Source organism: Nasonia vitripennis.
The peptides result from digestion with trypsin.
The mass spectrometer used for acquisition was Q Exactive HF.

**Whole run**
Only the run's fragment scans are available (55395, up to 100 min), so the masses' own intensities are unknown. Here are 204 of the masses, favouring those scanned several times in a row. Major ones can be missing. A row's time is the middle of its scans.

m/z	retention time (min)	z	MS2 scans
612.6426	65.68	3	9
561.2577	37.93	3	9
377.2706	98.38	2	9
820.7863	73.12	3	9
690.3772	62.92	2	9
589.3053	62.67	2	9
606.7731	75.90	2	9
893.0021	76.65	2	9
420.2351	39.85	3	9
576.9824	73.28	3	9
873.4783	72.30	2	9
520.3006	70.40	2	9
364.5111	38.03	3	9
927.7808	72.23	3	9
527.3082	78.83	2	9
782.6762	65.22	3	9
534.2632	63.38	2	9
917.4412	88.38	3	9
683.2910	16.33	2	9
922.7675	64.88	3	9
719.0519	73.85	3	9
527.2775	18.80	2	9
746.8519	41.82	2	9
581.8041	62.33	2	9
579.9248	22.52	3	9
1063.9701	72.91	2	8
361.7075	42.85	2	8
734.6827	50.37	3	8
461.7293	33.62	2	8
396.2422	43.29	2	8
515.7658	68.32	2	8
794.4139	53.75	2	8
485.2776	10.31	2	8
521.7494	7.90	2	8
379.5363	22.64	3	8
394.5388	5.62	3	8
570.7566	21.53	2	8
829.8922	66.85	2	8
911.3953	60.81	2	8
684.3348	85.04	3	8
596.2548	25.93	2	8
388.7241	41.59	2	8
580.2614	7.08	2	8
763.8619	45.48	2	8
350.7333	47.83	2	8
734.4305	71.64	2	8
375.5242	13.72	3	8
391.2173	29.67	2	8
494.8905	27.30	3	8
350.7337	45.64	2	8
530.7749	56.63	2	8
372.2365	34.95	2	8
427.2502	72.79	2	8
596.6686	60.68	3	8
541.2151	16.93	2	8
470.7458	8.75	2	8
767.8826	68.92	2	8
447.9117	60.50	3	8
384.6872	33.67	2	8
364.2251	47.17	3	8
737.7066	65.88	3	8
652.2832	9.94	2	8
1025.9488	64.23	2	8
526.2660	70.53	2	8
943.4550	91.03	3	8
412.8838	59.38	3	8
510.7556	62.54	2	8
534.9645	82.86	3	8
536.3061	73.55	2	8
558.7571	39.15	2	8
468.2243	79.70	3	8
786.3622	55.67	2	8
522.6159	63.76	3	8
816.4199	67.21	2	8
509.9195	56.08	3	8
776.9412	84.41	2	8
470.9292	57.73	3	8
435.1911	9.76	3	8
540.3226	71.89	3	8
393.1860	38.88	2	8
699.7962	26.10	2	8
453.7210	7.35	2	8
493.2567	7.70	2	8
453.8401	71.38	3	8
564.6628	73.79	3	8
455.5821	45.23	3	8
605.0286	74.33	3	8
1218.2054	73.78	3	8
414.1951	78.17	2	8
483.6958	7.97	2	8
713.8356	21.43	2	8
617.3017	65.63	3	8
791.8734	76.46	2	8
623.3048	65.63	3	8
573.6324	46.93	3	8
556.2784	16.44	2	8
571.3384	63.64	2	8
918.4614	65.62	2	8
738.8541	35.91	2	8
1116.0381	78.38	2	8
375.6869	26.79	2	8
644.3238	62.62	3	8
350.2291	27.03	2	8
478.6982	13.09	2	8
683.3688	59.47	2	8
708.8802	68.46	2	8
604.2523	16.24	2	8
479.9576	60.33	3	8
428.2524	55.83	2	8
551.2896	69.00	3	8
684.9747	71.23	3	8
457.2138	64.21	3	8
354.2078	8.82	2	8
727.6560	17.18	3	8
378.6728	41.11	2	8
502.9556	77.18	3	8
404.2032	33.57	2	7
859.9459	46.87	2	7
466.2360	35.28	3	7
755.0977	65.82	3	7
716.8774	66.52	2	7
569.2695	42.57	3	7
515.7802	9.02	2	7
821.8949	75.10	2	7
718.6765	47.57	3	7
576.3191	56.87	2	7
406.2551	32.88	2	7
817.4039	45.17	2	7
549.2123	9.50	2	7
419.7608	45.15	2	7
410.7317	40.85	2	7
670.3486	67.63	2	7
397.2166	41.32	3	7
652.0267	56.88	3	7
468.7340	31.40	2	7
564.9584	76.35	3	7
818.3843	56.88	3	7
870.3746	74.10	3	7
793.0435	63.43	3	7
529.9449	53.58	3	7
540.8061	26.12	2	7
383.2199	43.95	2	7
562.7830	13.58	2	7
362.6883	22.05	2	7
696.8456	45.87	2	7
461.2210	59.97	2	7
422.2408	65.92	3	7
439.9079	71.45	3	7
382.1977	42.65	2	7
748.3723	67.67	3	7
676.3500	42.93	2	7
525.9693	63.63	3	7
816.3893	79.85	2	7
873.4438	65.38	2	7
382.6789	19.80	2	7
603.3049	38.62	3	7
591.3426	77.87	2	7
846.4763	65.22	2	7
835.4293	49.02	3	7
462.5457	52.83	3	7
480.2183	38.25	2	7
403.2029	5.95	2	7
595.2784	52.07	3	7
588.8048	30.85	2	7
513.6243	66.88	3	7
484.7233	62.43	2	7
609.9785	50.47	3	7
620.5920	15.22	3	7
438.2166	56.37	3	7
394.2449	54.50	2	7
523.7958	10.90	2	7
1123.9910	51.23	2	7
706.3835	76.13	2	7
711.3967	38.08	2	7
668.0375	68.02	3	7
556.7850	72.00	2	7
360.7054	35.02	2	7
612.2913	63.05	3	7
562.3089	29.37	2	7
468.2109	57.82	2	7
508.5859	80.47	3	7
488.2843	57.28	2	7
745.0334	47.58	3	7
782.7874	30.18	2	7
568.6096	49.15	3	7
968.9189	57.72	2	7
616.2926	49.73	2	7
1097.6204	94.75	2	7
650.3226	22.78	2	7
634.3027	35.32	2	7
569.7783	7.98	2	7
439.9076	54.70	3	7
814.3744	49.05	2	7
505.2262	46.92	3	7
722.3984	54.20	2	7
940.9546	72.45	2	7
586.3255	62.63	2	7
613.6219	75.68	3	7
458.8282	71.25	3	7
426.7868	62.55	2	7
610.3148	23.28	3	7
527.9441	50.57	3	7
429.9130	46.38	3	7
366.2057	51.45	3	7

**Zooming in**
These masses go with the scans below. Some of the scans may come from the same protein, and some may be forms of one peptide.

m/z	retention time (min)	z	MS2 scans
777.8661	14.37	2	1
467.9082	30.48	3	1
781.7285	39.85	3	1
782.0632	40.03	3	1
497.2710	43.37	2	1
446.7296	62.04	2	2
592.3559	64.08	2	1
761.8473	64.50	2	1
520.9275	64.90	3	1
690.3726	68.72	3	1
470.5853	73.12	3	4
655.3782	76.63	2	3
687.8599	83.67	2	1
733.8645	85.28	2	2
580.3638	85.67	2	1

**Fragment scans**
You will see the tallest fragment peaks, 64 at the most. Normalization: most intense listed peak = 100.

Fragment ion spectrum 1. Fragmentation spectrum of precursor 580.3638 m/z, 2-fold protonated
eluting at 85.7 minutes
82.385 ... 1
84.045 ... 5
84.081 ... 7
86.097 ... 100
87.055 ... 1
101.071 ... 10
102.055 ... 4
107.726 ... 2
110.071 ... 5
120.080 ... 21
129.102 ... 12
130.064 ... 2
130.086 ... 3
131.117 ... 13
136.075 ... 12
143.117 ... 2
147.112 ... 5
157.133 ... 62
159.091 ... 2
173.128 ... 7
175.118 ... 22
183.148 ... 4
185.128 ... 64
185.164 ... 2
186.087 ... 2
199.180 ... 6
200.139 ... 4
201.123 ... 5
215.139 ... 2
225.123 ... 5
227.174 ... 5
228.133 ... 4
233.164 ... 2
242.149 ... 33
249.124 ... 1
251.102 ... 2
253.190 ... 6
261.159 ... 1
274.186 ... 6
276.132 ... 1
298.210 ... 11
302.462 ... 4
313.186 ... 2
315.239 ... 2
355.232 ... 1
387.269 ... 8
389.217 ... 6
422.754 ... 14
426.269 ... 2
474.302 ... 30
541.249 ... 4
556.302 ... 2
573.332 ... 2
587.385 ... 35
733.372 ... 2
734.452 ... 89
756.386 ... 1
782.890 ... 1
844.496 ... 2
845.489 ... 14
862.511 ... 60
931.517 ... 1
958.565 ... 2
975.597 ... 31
Likeliest peptide: ALLQFLSLVR
Certainty: secure
Protein: Tyrosine-protein phosphatase non-receptor type 9 (A0A7M7QR42)
Fragment matches:
imm L/I: 86.097
y6: 734.452
b2: 185.128
a2: 157.133
y7: 862.511
y5: 587.385
int. LQ: 242.149
y8: 975.597
y4: 474.302
y1: 175.118
imm F: 120.080
y7-NH3: 845.489
y7-H2O++: 422.754
b3: 298.210
imm Q: 101.071
y3: 387.269
int. LS-CO: 173.128
int. LQF: 389.217
y2: 274.186
int. LL-CO: 199.180
int. LS: 201.123
int. LL: 227.174
imm Q-NH3: 84.045
int. FL-CO: 233.164
y7-H2O: 844.496
b4: 426.269
b5: 573.332
y8-NH3: 958.565
int. LLQ: 355.232
int. QF: 276.132
int. FL: 261.159

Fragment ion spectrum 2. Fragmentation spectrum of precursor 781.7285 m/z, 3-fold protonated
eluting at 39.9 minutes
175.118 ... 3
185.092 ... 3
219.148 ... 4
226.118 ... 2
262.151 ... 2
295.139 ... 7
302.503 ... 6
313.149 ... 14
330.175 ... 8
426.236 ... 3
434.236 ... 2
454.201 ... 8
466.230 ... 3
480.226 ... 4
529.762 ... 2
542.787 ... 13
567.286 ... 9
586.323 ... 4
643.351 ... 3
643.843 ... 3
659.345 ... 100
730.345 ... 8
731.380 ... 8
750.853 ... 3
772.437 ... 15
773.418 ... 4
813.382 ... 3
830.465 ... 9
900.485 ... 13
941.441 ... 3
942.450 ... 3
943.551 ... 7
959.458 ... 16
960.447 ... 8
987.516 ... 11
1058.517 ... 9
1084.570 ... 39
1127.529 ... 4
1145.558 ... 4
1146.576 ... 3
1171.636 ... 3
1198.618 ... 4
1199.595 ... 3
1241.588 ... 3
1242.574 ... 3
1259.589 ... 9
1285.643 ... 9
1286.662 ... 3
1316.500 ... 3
Likeliest peptide: TSHQIYTQVSNPSQIPQTASR
Certainty: secure
Protein: Phosphatidylinositol-3-phosphatase SAC1 (100122262, A0A7M7M838)
Fragment matches:
y6: 659.345
y10: 1084.570
b8: 959.458
y7: 772.437
int. PSQ: 313.149
y10++: 542.787
y8: 900.485
y9: 987.516
b11: 1259.589
b9: 1058.517
y12: 1285.643
b5: 567.286
b4: 454.201
b6: 730.345
y6++: 330.175
int. PSQ-H2O: 295.139
b8++: 480.226
y11: 1198.618
b10-H2O: 1127.529
b10: 1145.558
b7-H2O: 813.382
y1: 175.118
b8-NH3: 942.450
b8-H2O: 941.441
b11-H2O: 1241.588
int. PSQI: 426.236
int. PS: 185.092
b11-NH3: 1242.574
b9++: 529.762
y4: 434.236
y2: 262.151
int. PQ: 226.118

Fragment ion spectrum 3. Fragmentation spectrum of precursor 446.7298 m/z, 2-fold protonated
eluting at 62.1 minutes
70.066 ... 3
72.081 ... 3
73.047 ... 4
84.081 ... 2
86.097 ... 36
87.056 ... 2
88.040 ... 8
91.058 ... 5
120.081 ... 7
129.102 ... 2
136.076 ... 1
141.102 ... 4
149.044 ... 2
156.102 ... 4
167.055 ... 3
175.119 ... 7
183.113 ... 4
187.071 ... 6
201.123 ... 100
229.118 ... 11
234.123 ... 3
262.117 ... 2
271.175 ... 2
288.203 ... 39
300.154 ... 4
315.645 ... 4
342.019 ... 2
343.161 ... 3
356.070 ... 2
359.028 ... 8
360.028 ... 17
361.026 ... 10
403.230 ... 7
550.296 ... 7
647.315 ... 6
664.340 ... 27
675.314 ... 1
Likeliest peptide: DINFDLR
Certainty: secure
Protein: Uncharacterized protein (A0A7M7HBP6)
Fragment matches:
a2: 201.123
y2: 288.203
imm L/I: 86.097
y5: 664.340
b2: 229.118
a1: 88.040
y1: 175.119
y3: 403.230
y4: 550.296
imm F: 120.081
y5-NH3: 647.315
int. NF-CO: 234.123
b3: 343.161
imm N: 87.056
y2-NH3: 271.175
int. NF: 262.117

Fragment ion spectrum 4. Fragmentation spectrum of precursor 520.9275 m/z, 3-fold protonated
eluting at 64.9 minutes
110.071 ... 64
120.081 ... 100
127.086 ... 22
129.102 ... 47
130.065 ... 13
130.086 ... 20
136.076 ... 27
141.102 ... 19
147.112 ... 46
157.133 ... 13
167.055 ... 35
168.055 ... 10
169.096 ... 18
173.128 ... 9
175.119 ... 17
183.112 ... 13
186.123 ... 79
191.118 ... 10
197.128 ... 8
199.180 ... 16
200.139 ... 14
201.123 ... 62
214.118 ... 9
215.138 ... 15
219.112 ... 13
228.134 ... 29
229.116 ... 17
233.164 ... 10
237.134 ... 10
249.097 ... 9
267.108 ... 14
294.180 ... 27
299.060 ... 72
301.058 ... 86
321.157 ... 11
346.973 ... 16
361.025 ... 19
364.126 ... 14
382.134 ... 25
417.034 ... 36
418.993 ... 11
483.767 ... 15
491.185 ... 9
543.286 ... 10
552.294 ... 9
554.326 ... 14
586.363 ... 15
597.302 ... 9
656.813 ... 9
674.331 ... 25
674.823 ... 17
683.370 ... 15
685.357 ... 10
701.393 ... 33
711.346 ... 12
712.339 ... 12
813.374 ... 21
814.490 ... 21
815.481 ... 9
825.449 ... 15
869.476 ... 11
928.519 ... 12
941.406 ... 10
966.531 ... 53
Likeliest peptide: NVDEHPSVEFLFK
Certainty: secure
Protein: Phosphatidylinositol-3-phosphatase SAC1 (100122262, A0A7M7M838)
Fragment matches:
imm F: 120.081
a2: 186.123
imm H: 110.071
y8: 966.531
y1-H2O: 129.102
y1: 147.112
y2: 294.180
y11++: 674.331
int. DEH: 382.134
y1-NH3: 130.086
y5: 683.370
y8++: 483.767
int. DEH-H2O: 364.126
y7: 869.476
y9-H2O++: 543.286
b2: 214.118
y9++: 552.294

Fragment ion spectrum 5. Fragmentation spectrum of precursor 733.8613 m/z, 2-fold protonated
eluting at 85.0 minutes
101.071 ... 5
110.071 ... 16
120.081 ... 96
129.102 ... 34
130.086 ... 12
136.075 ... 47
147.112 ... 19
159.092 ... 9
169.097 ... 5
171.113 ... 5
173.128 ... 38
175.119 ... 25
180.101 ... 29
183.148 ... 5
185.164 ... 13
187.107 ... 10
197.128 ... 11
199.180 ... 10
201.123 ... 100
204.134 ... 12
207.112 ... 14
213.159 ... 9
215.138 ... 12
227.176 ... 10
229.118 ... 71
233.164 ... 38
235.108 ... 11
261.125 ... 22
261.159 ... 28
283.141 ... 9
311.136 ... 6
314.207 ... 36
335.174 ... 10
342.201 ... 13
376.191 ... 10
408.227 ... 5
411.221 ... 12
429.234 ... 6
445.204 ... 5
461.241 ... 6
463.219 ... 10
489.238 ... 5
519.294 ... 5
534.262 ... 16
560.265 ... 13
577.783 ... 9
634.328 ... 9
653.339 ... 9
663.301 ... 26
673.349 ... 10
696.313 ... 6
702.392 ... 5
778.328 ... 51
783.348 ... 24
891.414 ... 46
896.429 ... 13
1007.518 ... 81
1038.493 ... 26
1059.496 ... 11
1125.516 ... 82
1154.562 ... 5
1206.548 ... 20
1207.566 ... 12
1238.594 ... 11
Likeliest peptide: DLISFLDESASNR
Certainty: secure
Protein: RING-type E3 ubiquitin transferase (100122483, A0A7M7G780)
Fragment matches:
a2: 201.123
imm F: 120.081
y10: 1125.516
b2: 229.118
y7: 778.328
y8: 891.414
int. FL-CO: 233.164
a3: 314.207
int. FL: 261.159
y6: 663.301
y9: 1038.493
y1: 175.119
y5: 534.262
int. SF-CO: 207.112
b3: 342.201
b4-H2O: 411.221
int. SF: 235.108
y11: 1238.594
int. SFLD: 463.219
y3: 376.191
int. LI: 227.176
int. LI-CO: 199.180
b4: 429.234

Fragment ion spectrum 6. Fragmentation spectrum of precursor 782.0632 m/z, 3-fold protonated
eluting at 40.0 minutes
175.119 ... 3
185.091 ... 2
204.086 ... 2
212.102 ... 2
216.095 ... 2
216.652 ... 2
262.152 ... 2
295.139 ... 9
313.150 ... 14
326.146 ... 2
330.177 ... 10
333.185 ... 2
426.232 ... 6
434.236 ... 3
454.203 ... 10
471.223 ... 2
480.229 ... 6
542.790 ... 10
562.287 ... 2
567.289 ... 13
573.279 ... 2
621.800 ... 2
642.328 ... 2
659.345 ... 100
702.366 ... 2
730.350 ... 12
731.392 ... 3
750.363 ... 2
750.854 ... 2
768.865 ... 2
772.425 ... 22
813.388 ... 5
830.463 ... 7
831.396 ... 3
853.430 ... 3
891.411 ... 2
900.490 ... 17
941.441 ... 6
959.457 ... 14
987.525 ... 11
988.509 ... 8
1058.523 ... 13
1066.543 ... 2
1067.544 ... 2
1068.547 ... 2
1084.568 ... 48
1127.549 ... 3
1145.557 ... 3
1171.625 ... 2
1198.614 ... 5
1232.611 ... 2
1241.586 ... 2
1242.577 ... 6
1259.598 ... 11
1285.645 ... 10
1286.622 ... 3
Likeliest peptide: TSHQIYTQVSNPSQIPQTASR selected as M+1
Certainty: secure
Protein: Phosphatidylinositol-3-phosphatase SAC1 (100122262, A0A7M7M838)
Fragment matches:
y6: 659.345
y10: 1084.568
y7: 772.425
y8: 900.490
b8: 959.457
int. PSQ: 313.150
b5: 567.289
b9: 1058.523
b6: 730.350
y9: 987.525
b11: 1259.598
b4: 454.203
y6++: 330.177
y10++: 542.790
y12: 1285.645
int. PSQ-H2O: 295.139
b8-H2O: 941.441
int. PSQI: 426.232
b11-NH3: 1242.577
b8++: 480.229
b7-H2O: 813.388
y11: 1198.614
y4: 434.236
y1: 175.119
b10: 1145.557
b10-H2O: 1127.549
b7: 831.396
b11-H2O: 1241.586
b8-H2O++: 471.223
int. NP: 212.102
y6-NH3: 642.328
y10-NH3 13C: 1068.547
y10-NH3: 1067.544
y3: 333.185
y5: 562.287
b11-NH3++: 621.800
b10++: 573.279
int. SQ: 216.095
int. PS: 185.091
b3: 326.146
y2: 262.152

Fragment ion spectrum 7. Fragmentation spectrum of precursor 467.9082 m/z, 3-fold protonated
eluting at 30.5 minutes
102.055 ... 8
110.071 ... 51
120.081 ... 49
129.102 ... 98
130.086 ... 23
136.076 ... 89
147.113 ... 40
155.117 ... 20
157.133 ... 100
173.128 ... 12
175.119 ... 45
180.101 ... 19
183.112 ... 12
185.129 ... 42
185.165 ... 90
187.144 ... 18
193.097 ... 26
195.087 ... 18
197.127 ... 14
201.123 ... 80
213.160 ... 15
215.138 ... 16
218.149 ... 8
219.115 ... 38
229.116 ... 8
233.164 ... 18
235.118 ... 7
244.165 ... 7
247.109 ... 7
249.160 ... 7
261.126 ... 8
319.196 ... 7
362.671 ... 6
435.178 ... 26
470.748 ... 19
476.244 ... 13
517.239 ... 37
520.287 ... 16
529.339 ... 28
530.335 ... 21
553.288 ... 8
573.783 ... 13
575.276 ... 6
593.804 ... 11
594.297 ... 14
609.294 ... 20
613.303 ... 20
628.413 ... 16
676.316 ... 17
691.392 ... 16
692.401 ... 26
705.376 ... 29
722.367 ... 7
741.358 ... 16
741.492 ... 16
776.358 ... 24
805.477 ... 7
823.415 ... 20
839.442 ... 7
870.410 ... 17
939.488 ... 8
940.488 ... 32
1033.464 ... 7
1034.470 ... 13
Likeliest peptide: ALALYEQHEATR
Certainty: secure
Protein: Tyrosine-protein phosphatase non-receptor type 9 (A0A7M7QR42)
Fragment matches:
a2: 157.133
imm Y: 136.076
imm H: 110.071
y1: 175.119
b2: 185.129
y8++: 517.239
y5: 613.303
y10++: 609.294
y7: 870.410
y6: 741.358
y9++: 573.783
y4: 476.244
imm E: 102.055
y8: 1033.464
y6-NH3++: 362.671

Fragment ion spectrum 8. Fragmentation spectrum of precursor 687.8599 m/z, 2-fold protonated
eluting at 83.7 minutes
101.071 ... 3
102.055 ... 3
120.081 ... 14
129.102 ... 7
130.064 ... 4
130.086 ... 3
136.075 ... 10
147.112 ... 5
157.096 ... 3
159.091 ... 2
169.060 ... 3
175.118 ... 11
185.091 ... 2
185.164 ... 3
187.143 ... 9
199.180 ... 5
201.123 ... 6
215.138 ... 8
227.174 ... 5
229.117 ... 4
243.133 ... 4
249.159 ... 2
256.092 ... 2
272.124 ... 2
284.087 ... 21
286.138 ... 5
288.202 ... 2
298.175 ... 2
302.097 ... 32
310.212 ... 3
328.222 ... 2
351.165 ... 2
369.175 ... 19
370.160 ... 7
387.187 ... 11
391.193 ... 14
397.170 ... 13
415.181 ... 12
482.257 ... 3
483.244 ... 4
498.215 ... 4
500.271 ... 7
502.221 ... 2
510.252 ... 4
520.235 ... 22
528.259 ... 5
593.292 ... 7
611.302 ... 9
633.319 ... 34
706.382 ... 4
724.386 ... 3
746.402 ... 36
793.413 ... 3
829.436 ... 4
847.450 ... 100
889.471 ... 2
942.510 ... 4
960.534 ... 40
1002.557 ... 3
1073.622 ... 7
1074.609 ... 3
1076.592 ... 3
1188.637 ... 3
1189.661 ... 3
Likeliest peptide: EGDLLTLLESER
Certainty: secure
Protein: Small ribosomal subunit protein eS28 (100114027, A0A7M7LJU3)
Fragment matches:
y7: 847.450
y8: 960.534
y6: 746.402
y5: 633.319
b3: 302.097
y4: 520.235
b3-H2O: 284.087
y3: 391.193
b4-H2O: 397.170
b4: 415.181
y1: 175.118
a4: 387.187
b6-H2O: 611.302
int. LT-CO: 187.143
int. LT: 215.138
y9: 1073.622
a5: 500.271
int. DL-CO: 201.123
int. LL-CO: 199.180
int. LL: 227.174
b5: 528.259
int. GDL: 286.138
b5-H2O: 510.252
int. DL: 229.117
y7-H2O: 829.436
int. LE: 243.133
int. LLT-H2O: 310.212
b2-H2O: 169.060
b7-H2O: 724.386
y10: 1188.637
a1: 102.055
y4-H2O: 502.221
int. LLT: 328.222

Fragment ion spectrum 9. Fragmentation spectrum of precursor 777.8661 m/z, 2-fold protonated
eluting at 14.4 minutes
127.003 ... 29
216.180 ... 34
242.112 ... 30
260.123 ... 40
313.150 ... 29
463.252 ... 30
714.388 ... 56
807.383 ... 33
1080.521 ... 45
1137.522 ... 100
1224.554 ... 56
Likeliest peptide: SATASGSSVQESATGSK
Certainty: probable
Protein: RING-type E3 ubiquitin transferase (100122483, A0A7M7G780)
Fragment matches:
y12: 1137.522
y13: 1224.554
y11: 1080.521
b3: 260.123
y8: 807.383
b3-H2O: 242.112
y5: 463.252
b4-H2O: 313.150

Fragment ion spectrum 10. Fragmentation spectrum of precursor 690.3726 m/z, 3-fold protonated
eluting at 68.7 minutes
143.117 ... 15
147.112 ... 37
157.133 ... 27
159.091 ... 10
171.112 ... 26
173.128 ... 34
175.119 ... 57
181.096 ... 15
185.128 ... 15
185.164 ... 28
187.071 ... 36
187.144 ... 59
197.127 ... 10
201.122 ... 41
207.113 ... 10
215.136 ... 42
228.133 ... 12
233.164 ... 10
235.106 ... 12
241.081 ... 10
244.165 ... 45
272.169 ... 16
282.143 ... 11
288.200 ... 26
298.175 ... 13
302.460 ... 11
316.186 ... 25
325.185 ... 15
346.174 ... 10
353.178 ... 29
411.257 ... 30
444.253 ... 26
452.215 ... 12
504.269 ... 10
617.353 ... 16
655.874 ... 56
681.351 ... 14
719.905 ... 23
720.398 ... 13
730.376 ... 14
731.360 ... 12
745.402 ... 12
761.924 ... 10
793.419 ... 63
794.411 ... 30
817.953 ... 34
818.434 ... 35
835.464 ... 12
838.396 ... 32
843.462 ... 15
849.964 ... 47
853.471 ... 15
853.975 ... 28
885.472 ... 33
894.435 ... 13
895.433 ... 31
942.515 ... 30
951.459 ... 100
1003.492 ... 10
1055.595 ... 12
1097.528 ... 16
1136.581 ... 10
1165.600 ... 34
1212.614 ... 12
Likeliest peptide: EGLALM[+15.9949]QPTREPLLSELR
Certainty: secure
Protein: Tyrosine-protein phosphatase non-receptor type 9 (A0A7M7QR42)
Fragment matches:
y13++: 793.419
y1: 175.119
y11++: 655.874
y14++: 849.964
b2: 187.071
b15-NH3++: 818.434
y15++: 885.472
int. PLLS: 411.257
b4-H2O: 353.178
y2: 288.200
y12++: 719.905
y5: 617.353
b3-H2O: 282.143
y4: 504.269

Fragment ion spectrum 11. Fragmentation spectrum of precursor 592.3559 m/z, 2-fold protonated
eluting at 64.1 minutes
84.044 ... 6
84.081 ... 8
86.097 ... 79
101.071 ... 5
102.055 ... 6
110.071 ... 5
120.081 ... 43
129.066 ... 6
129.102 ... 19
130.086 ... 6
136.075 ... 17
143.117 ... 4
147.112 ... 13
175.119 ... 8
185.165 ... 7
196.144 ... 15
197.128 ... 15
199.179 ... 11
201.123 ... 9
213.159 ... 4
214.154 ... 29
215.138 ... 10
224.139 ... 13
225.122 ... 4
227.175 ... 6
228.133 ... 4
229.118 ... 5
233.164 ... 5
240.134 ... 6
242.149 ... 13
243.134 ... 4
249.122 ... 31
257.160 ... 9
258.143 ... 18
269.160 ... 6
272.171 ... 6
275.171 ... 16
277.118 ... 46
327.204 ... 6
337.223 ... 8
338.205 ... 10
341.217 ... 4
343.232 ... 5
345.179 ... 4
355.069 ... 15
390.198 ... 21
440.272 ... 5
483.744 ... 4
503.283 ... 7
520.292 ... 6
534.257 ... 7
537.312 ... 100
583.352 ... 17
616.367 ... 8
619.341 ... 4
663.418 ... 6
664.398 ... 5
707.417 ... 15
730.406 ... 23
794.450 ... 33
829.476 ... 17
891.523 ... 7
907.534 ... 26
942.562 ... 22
Likeliest peptide: QIIVNLIDQK
Certainty: secure
Protein: Phosphatidylinositol-3-phosphatase SAC1 (100122262, A0A7M7M838)
Fragment matches:
imm L/I: 86.097
a2: 214.154
y6: 730.406
y8: 942.562
y3: 390.198
y1-H2O: 129.102
y2-NH3: 258.143
p-H2O++: 583.352
y7: 829.476
y2: 275.171
b2-H2O: 224.139
b2: 242.149
y1: 147.112
b3-NH3: 338.205
y2-H2O: 257.160
b3-H2O: 337.223
y5: 616.367
imm K-NH3: 84.081
y4: 503.283
b8-H2O: 891.523
b6-H2O: 663.418
imm Q-NH3: 84.044
int. IVN: 327.204
y1-NH3: 130.086
a1: 101.071
b6-NH3: 664.398
b2-NH3: 225.122
int. NLI: 341.217

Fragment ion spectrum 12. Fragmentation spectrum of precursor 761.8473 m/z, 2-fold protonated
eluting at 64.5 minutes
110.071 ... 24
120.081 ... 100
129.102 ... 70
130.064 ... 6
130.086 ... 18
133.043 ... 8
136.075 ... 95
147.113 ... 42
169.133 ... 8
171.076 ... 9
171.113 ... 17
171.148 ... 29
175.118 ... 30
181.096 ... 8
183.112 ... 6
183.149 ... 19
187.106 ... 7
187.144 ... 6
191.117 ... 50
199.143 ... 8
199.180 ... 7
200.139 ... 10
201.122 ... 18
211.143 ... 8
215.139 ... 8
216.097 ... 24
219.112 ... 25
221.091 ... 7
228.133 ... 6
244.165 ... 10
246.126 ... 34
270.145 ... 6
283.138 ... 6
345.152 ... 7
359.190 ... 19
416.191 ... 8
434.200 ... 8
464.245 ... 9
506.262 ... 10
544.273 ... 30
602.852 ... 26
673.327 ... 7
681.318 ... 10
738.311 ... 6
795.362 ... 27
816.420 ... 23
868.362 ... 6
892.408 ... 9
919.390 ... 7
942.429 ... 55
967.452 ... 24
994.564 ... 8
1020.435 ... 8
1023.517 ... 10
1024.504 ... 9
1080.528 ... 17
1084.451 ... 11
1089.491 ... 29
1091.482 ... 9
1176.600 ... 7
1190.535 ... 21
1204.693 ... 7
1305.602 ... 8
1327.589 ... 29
Likeliest peptide: AFNTFFNNYQEK
Certainty: probable
Protein: Conserved oligomeric Golgi complex subunit 7 (A0A7M7H0V6)
Fragment matches:
imm F: 120.081
imm Y: 136.075
y1-H2O: 129.102
y7: 942.429
a2: 191.117
y1: 147.113
y8: 1089.491
y6: 795.362
b2: 219.112
int. NT: 216.097
y9: 1190.535
y1-NH3: 130.086
y5: 681.318
b4-H2O: 416.191
b4: 434.200

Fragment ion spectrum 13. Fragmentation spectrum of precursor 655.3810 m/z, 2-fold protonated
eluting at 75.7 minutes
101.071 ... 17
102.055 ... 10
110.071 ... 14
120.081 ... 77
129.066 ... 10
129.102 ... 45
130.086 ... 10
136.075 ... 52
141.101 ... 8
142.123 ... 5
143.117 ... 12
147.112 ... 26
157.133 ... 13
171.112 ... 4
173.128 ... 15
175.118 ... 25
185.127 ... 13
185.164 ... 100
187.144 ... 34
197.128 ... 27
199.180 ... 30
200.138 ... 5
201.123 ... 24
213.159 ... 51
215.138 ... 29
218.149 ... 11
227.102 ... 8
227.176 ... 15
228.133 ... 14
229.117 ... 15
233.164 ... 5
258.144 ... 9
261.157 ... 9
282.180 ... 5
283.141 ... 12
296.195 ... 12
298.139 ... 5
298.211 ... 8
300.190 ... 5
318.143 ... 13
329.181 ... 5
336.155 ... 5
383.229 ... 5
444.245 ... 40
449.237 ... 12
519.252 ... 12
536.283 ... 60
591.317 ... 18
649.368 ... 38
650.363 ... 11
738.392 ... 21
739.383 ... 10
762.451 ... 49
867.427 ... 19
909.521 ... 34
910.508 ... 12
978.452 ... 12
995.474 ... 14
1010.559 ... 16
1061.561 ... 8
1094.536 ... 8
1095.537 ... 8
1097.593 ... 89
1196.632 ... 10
Likeliest peptide: IVSTFIIPYTR
Certainty: secure
Protein: Phosphatidylinositol-3-phosphatase SAC1 (100122262, A0A7M7M838)
Fragment matches:
a2: 185.164
y9: 1097.593
imm F: 120.081
y4: 536.283
imm Y: 136.075
b2: 213.159
y6: 762.451
y5: 649.368
y7: 909.521
int. II-CO: 199.180
y1: 175.118
y8: 1010.559
int. II: 227.176
int. STF-H2O: 318.143
int. STFI: 449.237
y4-NH3: 519.252
int. FI: 261.157
int. FI-CO: 233.164
int. STF: 336.155
b4-H2O: 383.229
b3-H2O: 282.180
b3: 300.190

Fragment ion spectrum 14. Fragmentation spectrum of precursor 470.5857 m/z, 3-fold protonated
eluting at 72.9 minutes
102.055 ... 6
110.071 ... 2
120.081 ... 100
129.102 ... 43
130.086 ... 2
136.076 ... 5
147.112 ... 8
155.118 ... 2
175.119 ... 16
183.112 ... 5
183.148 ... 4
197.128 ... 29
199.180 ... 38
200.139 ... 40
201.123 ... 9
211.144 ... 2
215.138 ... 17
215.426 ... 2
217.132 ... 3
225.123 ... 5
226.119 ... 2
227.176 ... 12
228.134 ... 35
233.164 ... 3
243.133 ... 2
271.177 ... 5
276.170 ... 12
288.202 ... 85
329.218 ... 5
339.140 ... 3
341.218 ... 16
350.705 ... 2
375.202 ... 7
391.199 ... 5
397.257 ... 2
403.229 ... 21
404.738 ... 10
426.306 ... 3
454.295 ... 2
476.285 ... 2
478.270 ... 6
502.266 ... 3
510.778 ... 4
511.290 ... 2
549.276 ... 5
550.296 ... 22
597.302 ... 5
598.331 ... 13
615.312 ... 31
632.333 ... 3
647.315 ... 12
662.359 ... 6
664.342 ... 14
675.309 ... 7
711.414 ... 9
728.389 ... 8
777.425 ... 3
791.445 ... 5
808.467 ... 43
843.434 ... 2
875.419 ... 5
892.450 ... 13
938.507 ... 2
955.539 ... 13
Relative to scan 3, this peptide measures about 517.29 Da heavier. The peaks in common include scan 3's y1, y2, y3, y4 and y5.
Likeliest peptide: ELFKDINFDLR
Certainty: secure
Protein: Uncharacterized protein (A0A7M7HBP6)
Fragment matches:
imm F: 120.081
y2: 288.202
int. IN-CO: 200.139
int. IN: 228.134
b5-H2O: 615.312
y4: 550.296
y3: 403.229
a2: 215.138
y1: 175.119
y5: 664.342
y7: 892.450
int. FK: 276.170
y5-NH3: 647.315
int. INF: 375.202
a1: 102.055
y7-NH3: 875.419
y2-NH3: 271.177
b2-H2O: 225.123
int. FKD: 391.199
y8++: 510.778
y6: 777.425
y10-NH3++: 632.333
y8-NH3++: 502.266
b2: 243.133
Likely interfering peptide: LLNIFPLSNHLK (3+, m/z 470.28): y1 147.112, b2 227.176, b3 341.218, y3 397.257, y5 598.331, y6 711.414, y7 808.467, y8 955.539

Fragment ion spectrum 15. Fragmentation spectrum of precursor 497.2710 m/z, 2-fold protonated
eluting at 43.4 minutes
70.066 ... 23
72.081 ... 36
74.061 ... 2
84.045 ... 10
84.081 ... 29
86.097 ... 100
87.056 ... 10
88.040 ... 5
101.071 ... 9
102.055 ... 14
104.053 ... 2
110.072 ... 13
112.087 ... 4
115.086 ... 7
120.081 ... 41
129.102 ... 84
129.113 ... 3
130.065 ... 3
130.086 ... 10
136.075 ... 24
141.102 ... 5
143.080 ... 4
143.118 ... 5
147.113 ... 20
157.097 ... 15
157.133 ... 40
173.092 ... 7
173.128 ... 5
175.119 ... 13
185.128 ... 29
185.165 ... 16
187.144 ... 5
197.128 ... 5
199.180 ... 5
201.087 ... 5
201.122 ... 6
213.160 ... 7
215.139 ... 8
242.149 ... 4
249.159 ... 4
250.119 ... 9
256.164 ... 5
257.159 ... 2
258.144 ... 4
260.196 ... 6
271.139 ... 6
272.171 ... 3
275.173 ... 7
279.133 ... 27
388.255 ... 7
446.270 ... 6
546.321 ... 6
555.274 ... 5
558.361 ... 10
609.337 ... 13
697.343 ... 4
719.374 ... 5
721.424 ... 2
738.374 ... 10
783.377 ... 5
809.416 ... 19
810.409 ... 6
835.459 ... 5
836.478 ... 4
Likeliest peptide: ALAEYALSR
Certainty: secure
Protein: Tyrosine-protein phosphatase non-receptor type 9 (A0A7M7QR42)
Fragment matches:
imm L/I: 86.097
a2: 157.133
b2: 185.128
imm Y: 136.075
y7: 809.416
imm E: 102.055
y1: 175.119
y5: 609.337
y6: 738.374
imm E-H2O: 84.045
y4: 446.270
b3: 256.164
imm R-NH3: 112.087
imm R: 129.113
Likely interfering peptide: GVNYGILQK (2+, m/z 496.28): y1 147.113, b2 157.097, b3 271.139, y2 275.173, y3 388.255, y5 558.361, y6 721.424

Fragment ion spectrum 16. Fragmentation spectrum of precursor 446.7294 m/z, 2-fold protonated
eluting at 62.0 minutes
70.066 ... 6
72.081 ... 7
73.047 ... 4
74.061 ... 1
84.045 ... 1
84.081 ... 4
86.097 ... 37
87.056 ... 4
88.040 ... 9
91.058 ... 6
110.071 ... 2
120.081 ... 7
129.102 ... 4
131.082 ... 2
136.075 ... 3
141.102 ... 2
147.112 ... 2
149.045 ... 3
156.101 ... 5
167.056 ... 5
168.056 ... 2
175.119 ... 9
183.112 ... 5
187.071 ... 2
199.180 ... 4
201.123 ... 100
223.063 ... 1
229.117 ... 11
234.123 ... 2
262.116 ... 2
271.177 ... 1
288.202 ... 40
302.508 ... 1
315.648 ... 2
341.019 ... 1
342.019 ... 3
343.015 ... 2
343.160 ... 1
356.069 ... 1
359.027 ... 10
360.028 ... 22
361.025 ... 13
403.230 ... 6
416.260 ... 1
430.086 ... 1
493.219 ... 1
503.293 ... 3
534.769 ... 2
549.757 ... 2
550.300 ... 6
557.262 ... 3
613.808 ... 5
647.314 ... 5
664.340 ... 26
The same precursor as scan 3 and at about the same time. The peaks in common include that scan's b2, b3, y1, y2, y3, y4 and y5.
Likeliest peptide: DINFDLR
Certainty: secure
Protein: Uncharacterized protein (A0A7M7HBP6)
Fragment matches:
a2: 201.123
y2: 288.202
imm L/I: 86.097
y5: 664.340
b2: 229.117
a1: 88.040
y1: 175.119
imm F: 120.081
y4: 550.300
y3: 403.230
y5-NH3: 647.314
imm N: 87.056
int. NF-CO: 234.123
int. NF: 262.116
b3: 343.160
y2-NH3: 271.177

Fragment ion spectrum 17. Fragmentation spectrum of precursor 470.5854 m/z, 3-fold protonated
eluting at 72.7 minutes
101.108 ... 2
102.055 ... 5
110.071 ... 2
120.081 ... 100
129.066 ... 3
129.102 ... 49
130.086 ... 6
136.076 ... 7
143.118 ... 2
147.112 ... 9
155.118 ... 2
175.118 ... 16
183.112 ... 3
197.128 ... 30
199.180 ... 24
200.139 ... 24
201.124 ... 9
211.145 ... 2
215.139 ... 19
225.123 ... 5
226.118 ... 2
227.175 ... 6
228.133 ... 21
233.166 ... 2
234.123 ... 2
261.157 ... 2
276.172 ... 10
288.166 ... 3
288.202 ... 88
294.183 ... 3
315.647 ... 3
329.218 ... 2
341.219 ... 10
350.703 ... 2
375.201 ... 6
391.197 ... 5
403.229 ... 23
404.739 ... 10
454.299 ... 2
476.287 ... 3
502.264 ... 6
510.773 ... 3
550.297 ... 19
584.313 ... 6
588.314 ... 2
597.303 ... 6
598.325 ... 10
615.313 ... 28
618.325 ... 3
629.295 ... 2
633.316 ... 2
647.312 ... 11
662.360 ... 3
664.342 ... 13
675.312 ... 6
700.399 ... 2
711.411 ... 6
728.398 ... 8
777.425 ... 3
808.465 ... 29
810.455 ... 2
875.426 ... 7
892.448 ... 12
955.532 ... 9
Same precursor as scan 14 and at about the same time. Shared peaks include scan 14's y1, y2, y3, y4, y5, y6, y7 and y8++.
Likeliest peptide: ELFKDINFDLR
Certainty: secure
Protein: Uncharacterized protein (A0A7M7HBP6)
Fragment matches:
imm F: 120.081
y2: 288.202
b5-H2O: 615.313
int. IN-CO: 200.139
y3: 403.229
int. IN: 228.133
y4: 550.297
a2: 215.139
y1: 175.118
y5: 664.342
y7: 892.448
y5-NH3: 647.312
int. FK: 276.172
b6-H2O: 728.398
y7-NH3: 875.426
int. INF: 375.201
y8-NH3++: 502.264
y9++: 584.313
a1: 102.055
b2-H2O: 225.123
int. FKD: 391.197
y8++: 510.773
y6: 777.425
b10++: 618.325
int. LF-CO: 233.166
b5: 633.316
imm K: 101.108
int. LF: 261.157
Likely interfering peptide: LLNIFPLSNHLK (3+, m/z 470.28): y1 147.112, b2 227.175, b3 341.219, b4 454.299, y6 711.411, y7 808.465, y8 955.532

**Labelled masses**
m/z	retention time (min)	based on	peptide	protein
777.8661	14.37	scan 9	SATASGSSVQESATGSK	RING-type E3 ubiquitin transferase (A0A7M7G780)
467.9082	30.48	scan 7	ALALYEQHEATR	Tyrosine-protein phosphatase non-receptor type 9 (A0A7M7QR42)
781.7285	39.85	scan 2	TSHQIYTQVSNPSQIPQTASR	Phosphatidylinositol-3-phosphatase SAC1 (A0A7M7M838)
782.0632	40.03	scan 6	TSHQIYTQVSNPSQIPQTASR selected as M+1	Phosphatidylinositol-3-phosphatase SAC1 (A0A7M7M838)
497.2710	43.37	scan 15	ALAEYALSR	Tyrosine-protein phosphatase non-receptor type 9 (A0A7M7QR42)
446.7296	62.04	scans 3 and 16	DINFDLR	Uncharacterized protein (A0A7M7HBP6)
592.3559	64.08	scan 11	QIIVNLIDQK	Phosphatidylinositol-3-phosphatase SAC1 (A0A7M7M838)
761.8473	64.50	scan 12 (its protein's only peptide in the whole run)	AFNTFFNNYQEK	Conserved oligomeric Golgi complex subunit 7 (A0A7M7H0V6) (rests on one peptide)
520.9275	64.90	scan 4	NVDEHPSVEFLFK	Phosphatidylinositol-3-phosphatase SAC1 (A0A7M7M838)
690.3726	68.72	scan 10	EGLALM[+15.9949]QPTREPLLSELR	Tyrosine-protein phosphatase non-receptor type 9 (A0A7M7QR42)
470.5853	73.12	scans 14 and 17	ELFKDINFDLR	Uncharacterized protein (A0A7M7HBP6)
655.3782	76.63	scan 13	IVSTFIIPYTR	Phosphatidylinositol-3-phosphatase SAC1 (A0A7M7M838)
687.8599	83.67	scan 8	EGDLLTLLESER	Small ribosomal subunit protein eS28 (A0A7M7LJU3)
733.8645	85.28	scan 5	DLISFLDESASNR	RING-type E3 ubiquitin transferase (A0A7M7G780)
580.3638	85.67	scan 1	ALLQFLSLVR	Tyrosine-protein phosphatase non-receptor type 9 (A0A7M7QR42)

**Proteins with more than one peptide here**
- Scans 1, 7, 10 and 15: 4 peptides of Tyrosine-protein phosphatase non-receptor type 9 (A0A7M7QR42). These scans cover residues 51-62, 65-82, 549-558 and 640-648 of its 668 residues.
- Scans 2, 4, 6, 11 and 13: 4 peptides of Phosphatidylinositol-3-phosphatase SAC1 (100122262, A0A7M7M838). These scans cover residues 36-56, 94-104, 304-313 and 422-434 of its 583 residues.
- Scans 3, 14, 16 and 17: 2 peptides of Uncharacterized protein (A0A7M7HBP6). These scans cover residues 7-17 of its 114 residues.
- Scans 5 and 9: 2 peptides of RING-type E3 ubiquitin transferase (100122483, A0A7M7G780). These scans cover residues 142-154 and 392-408 of its 545 residues.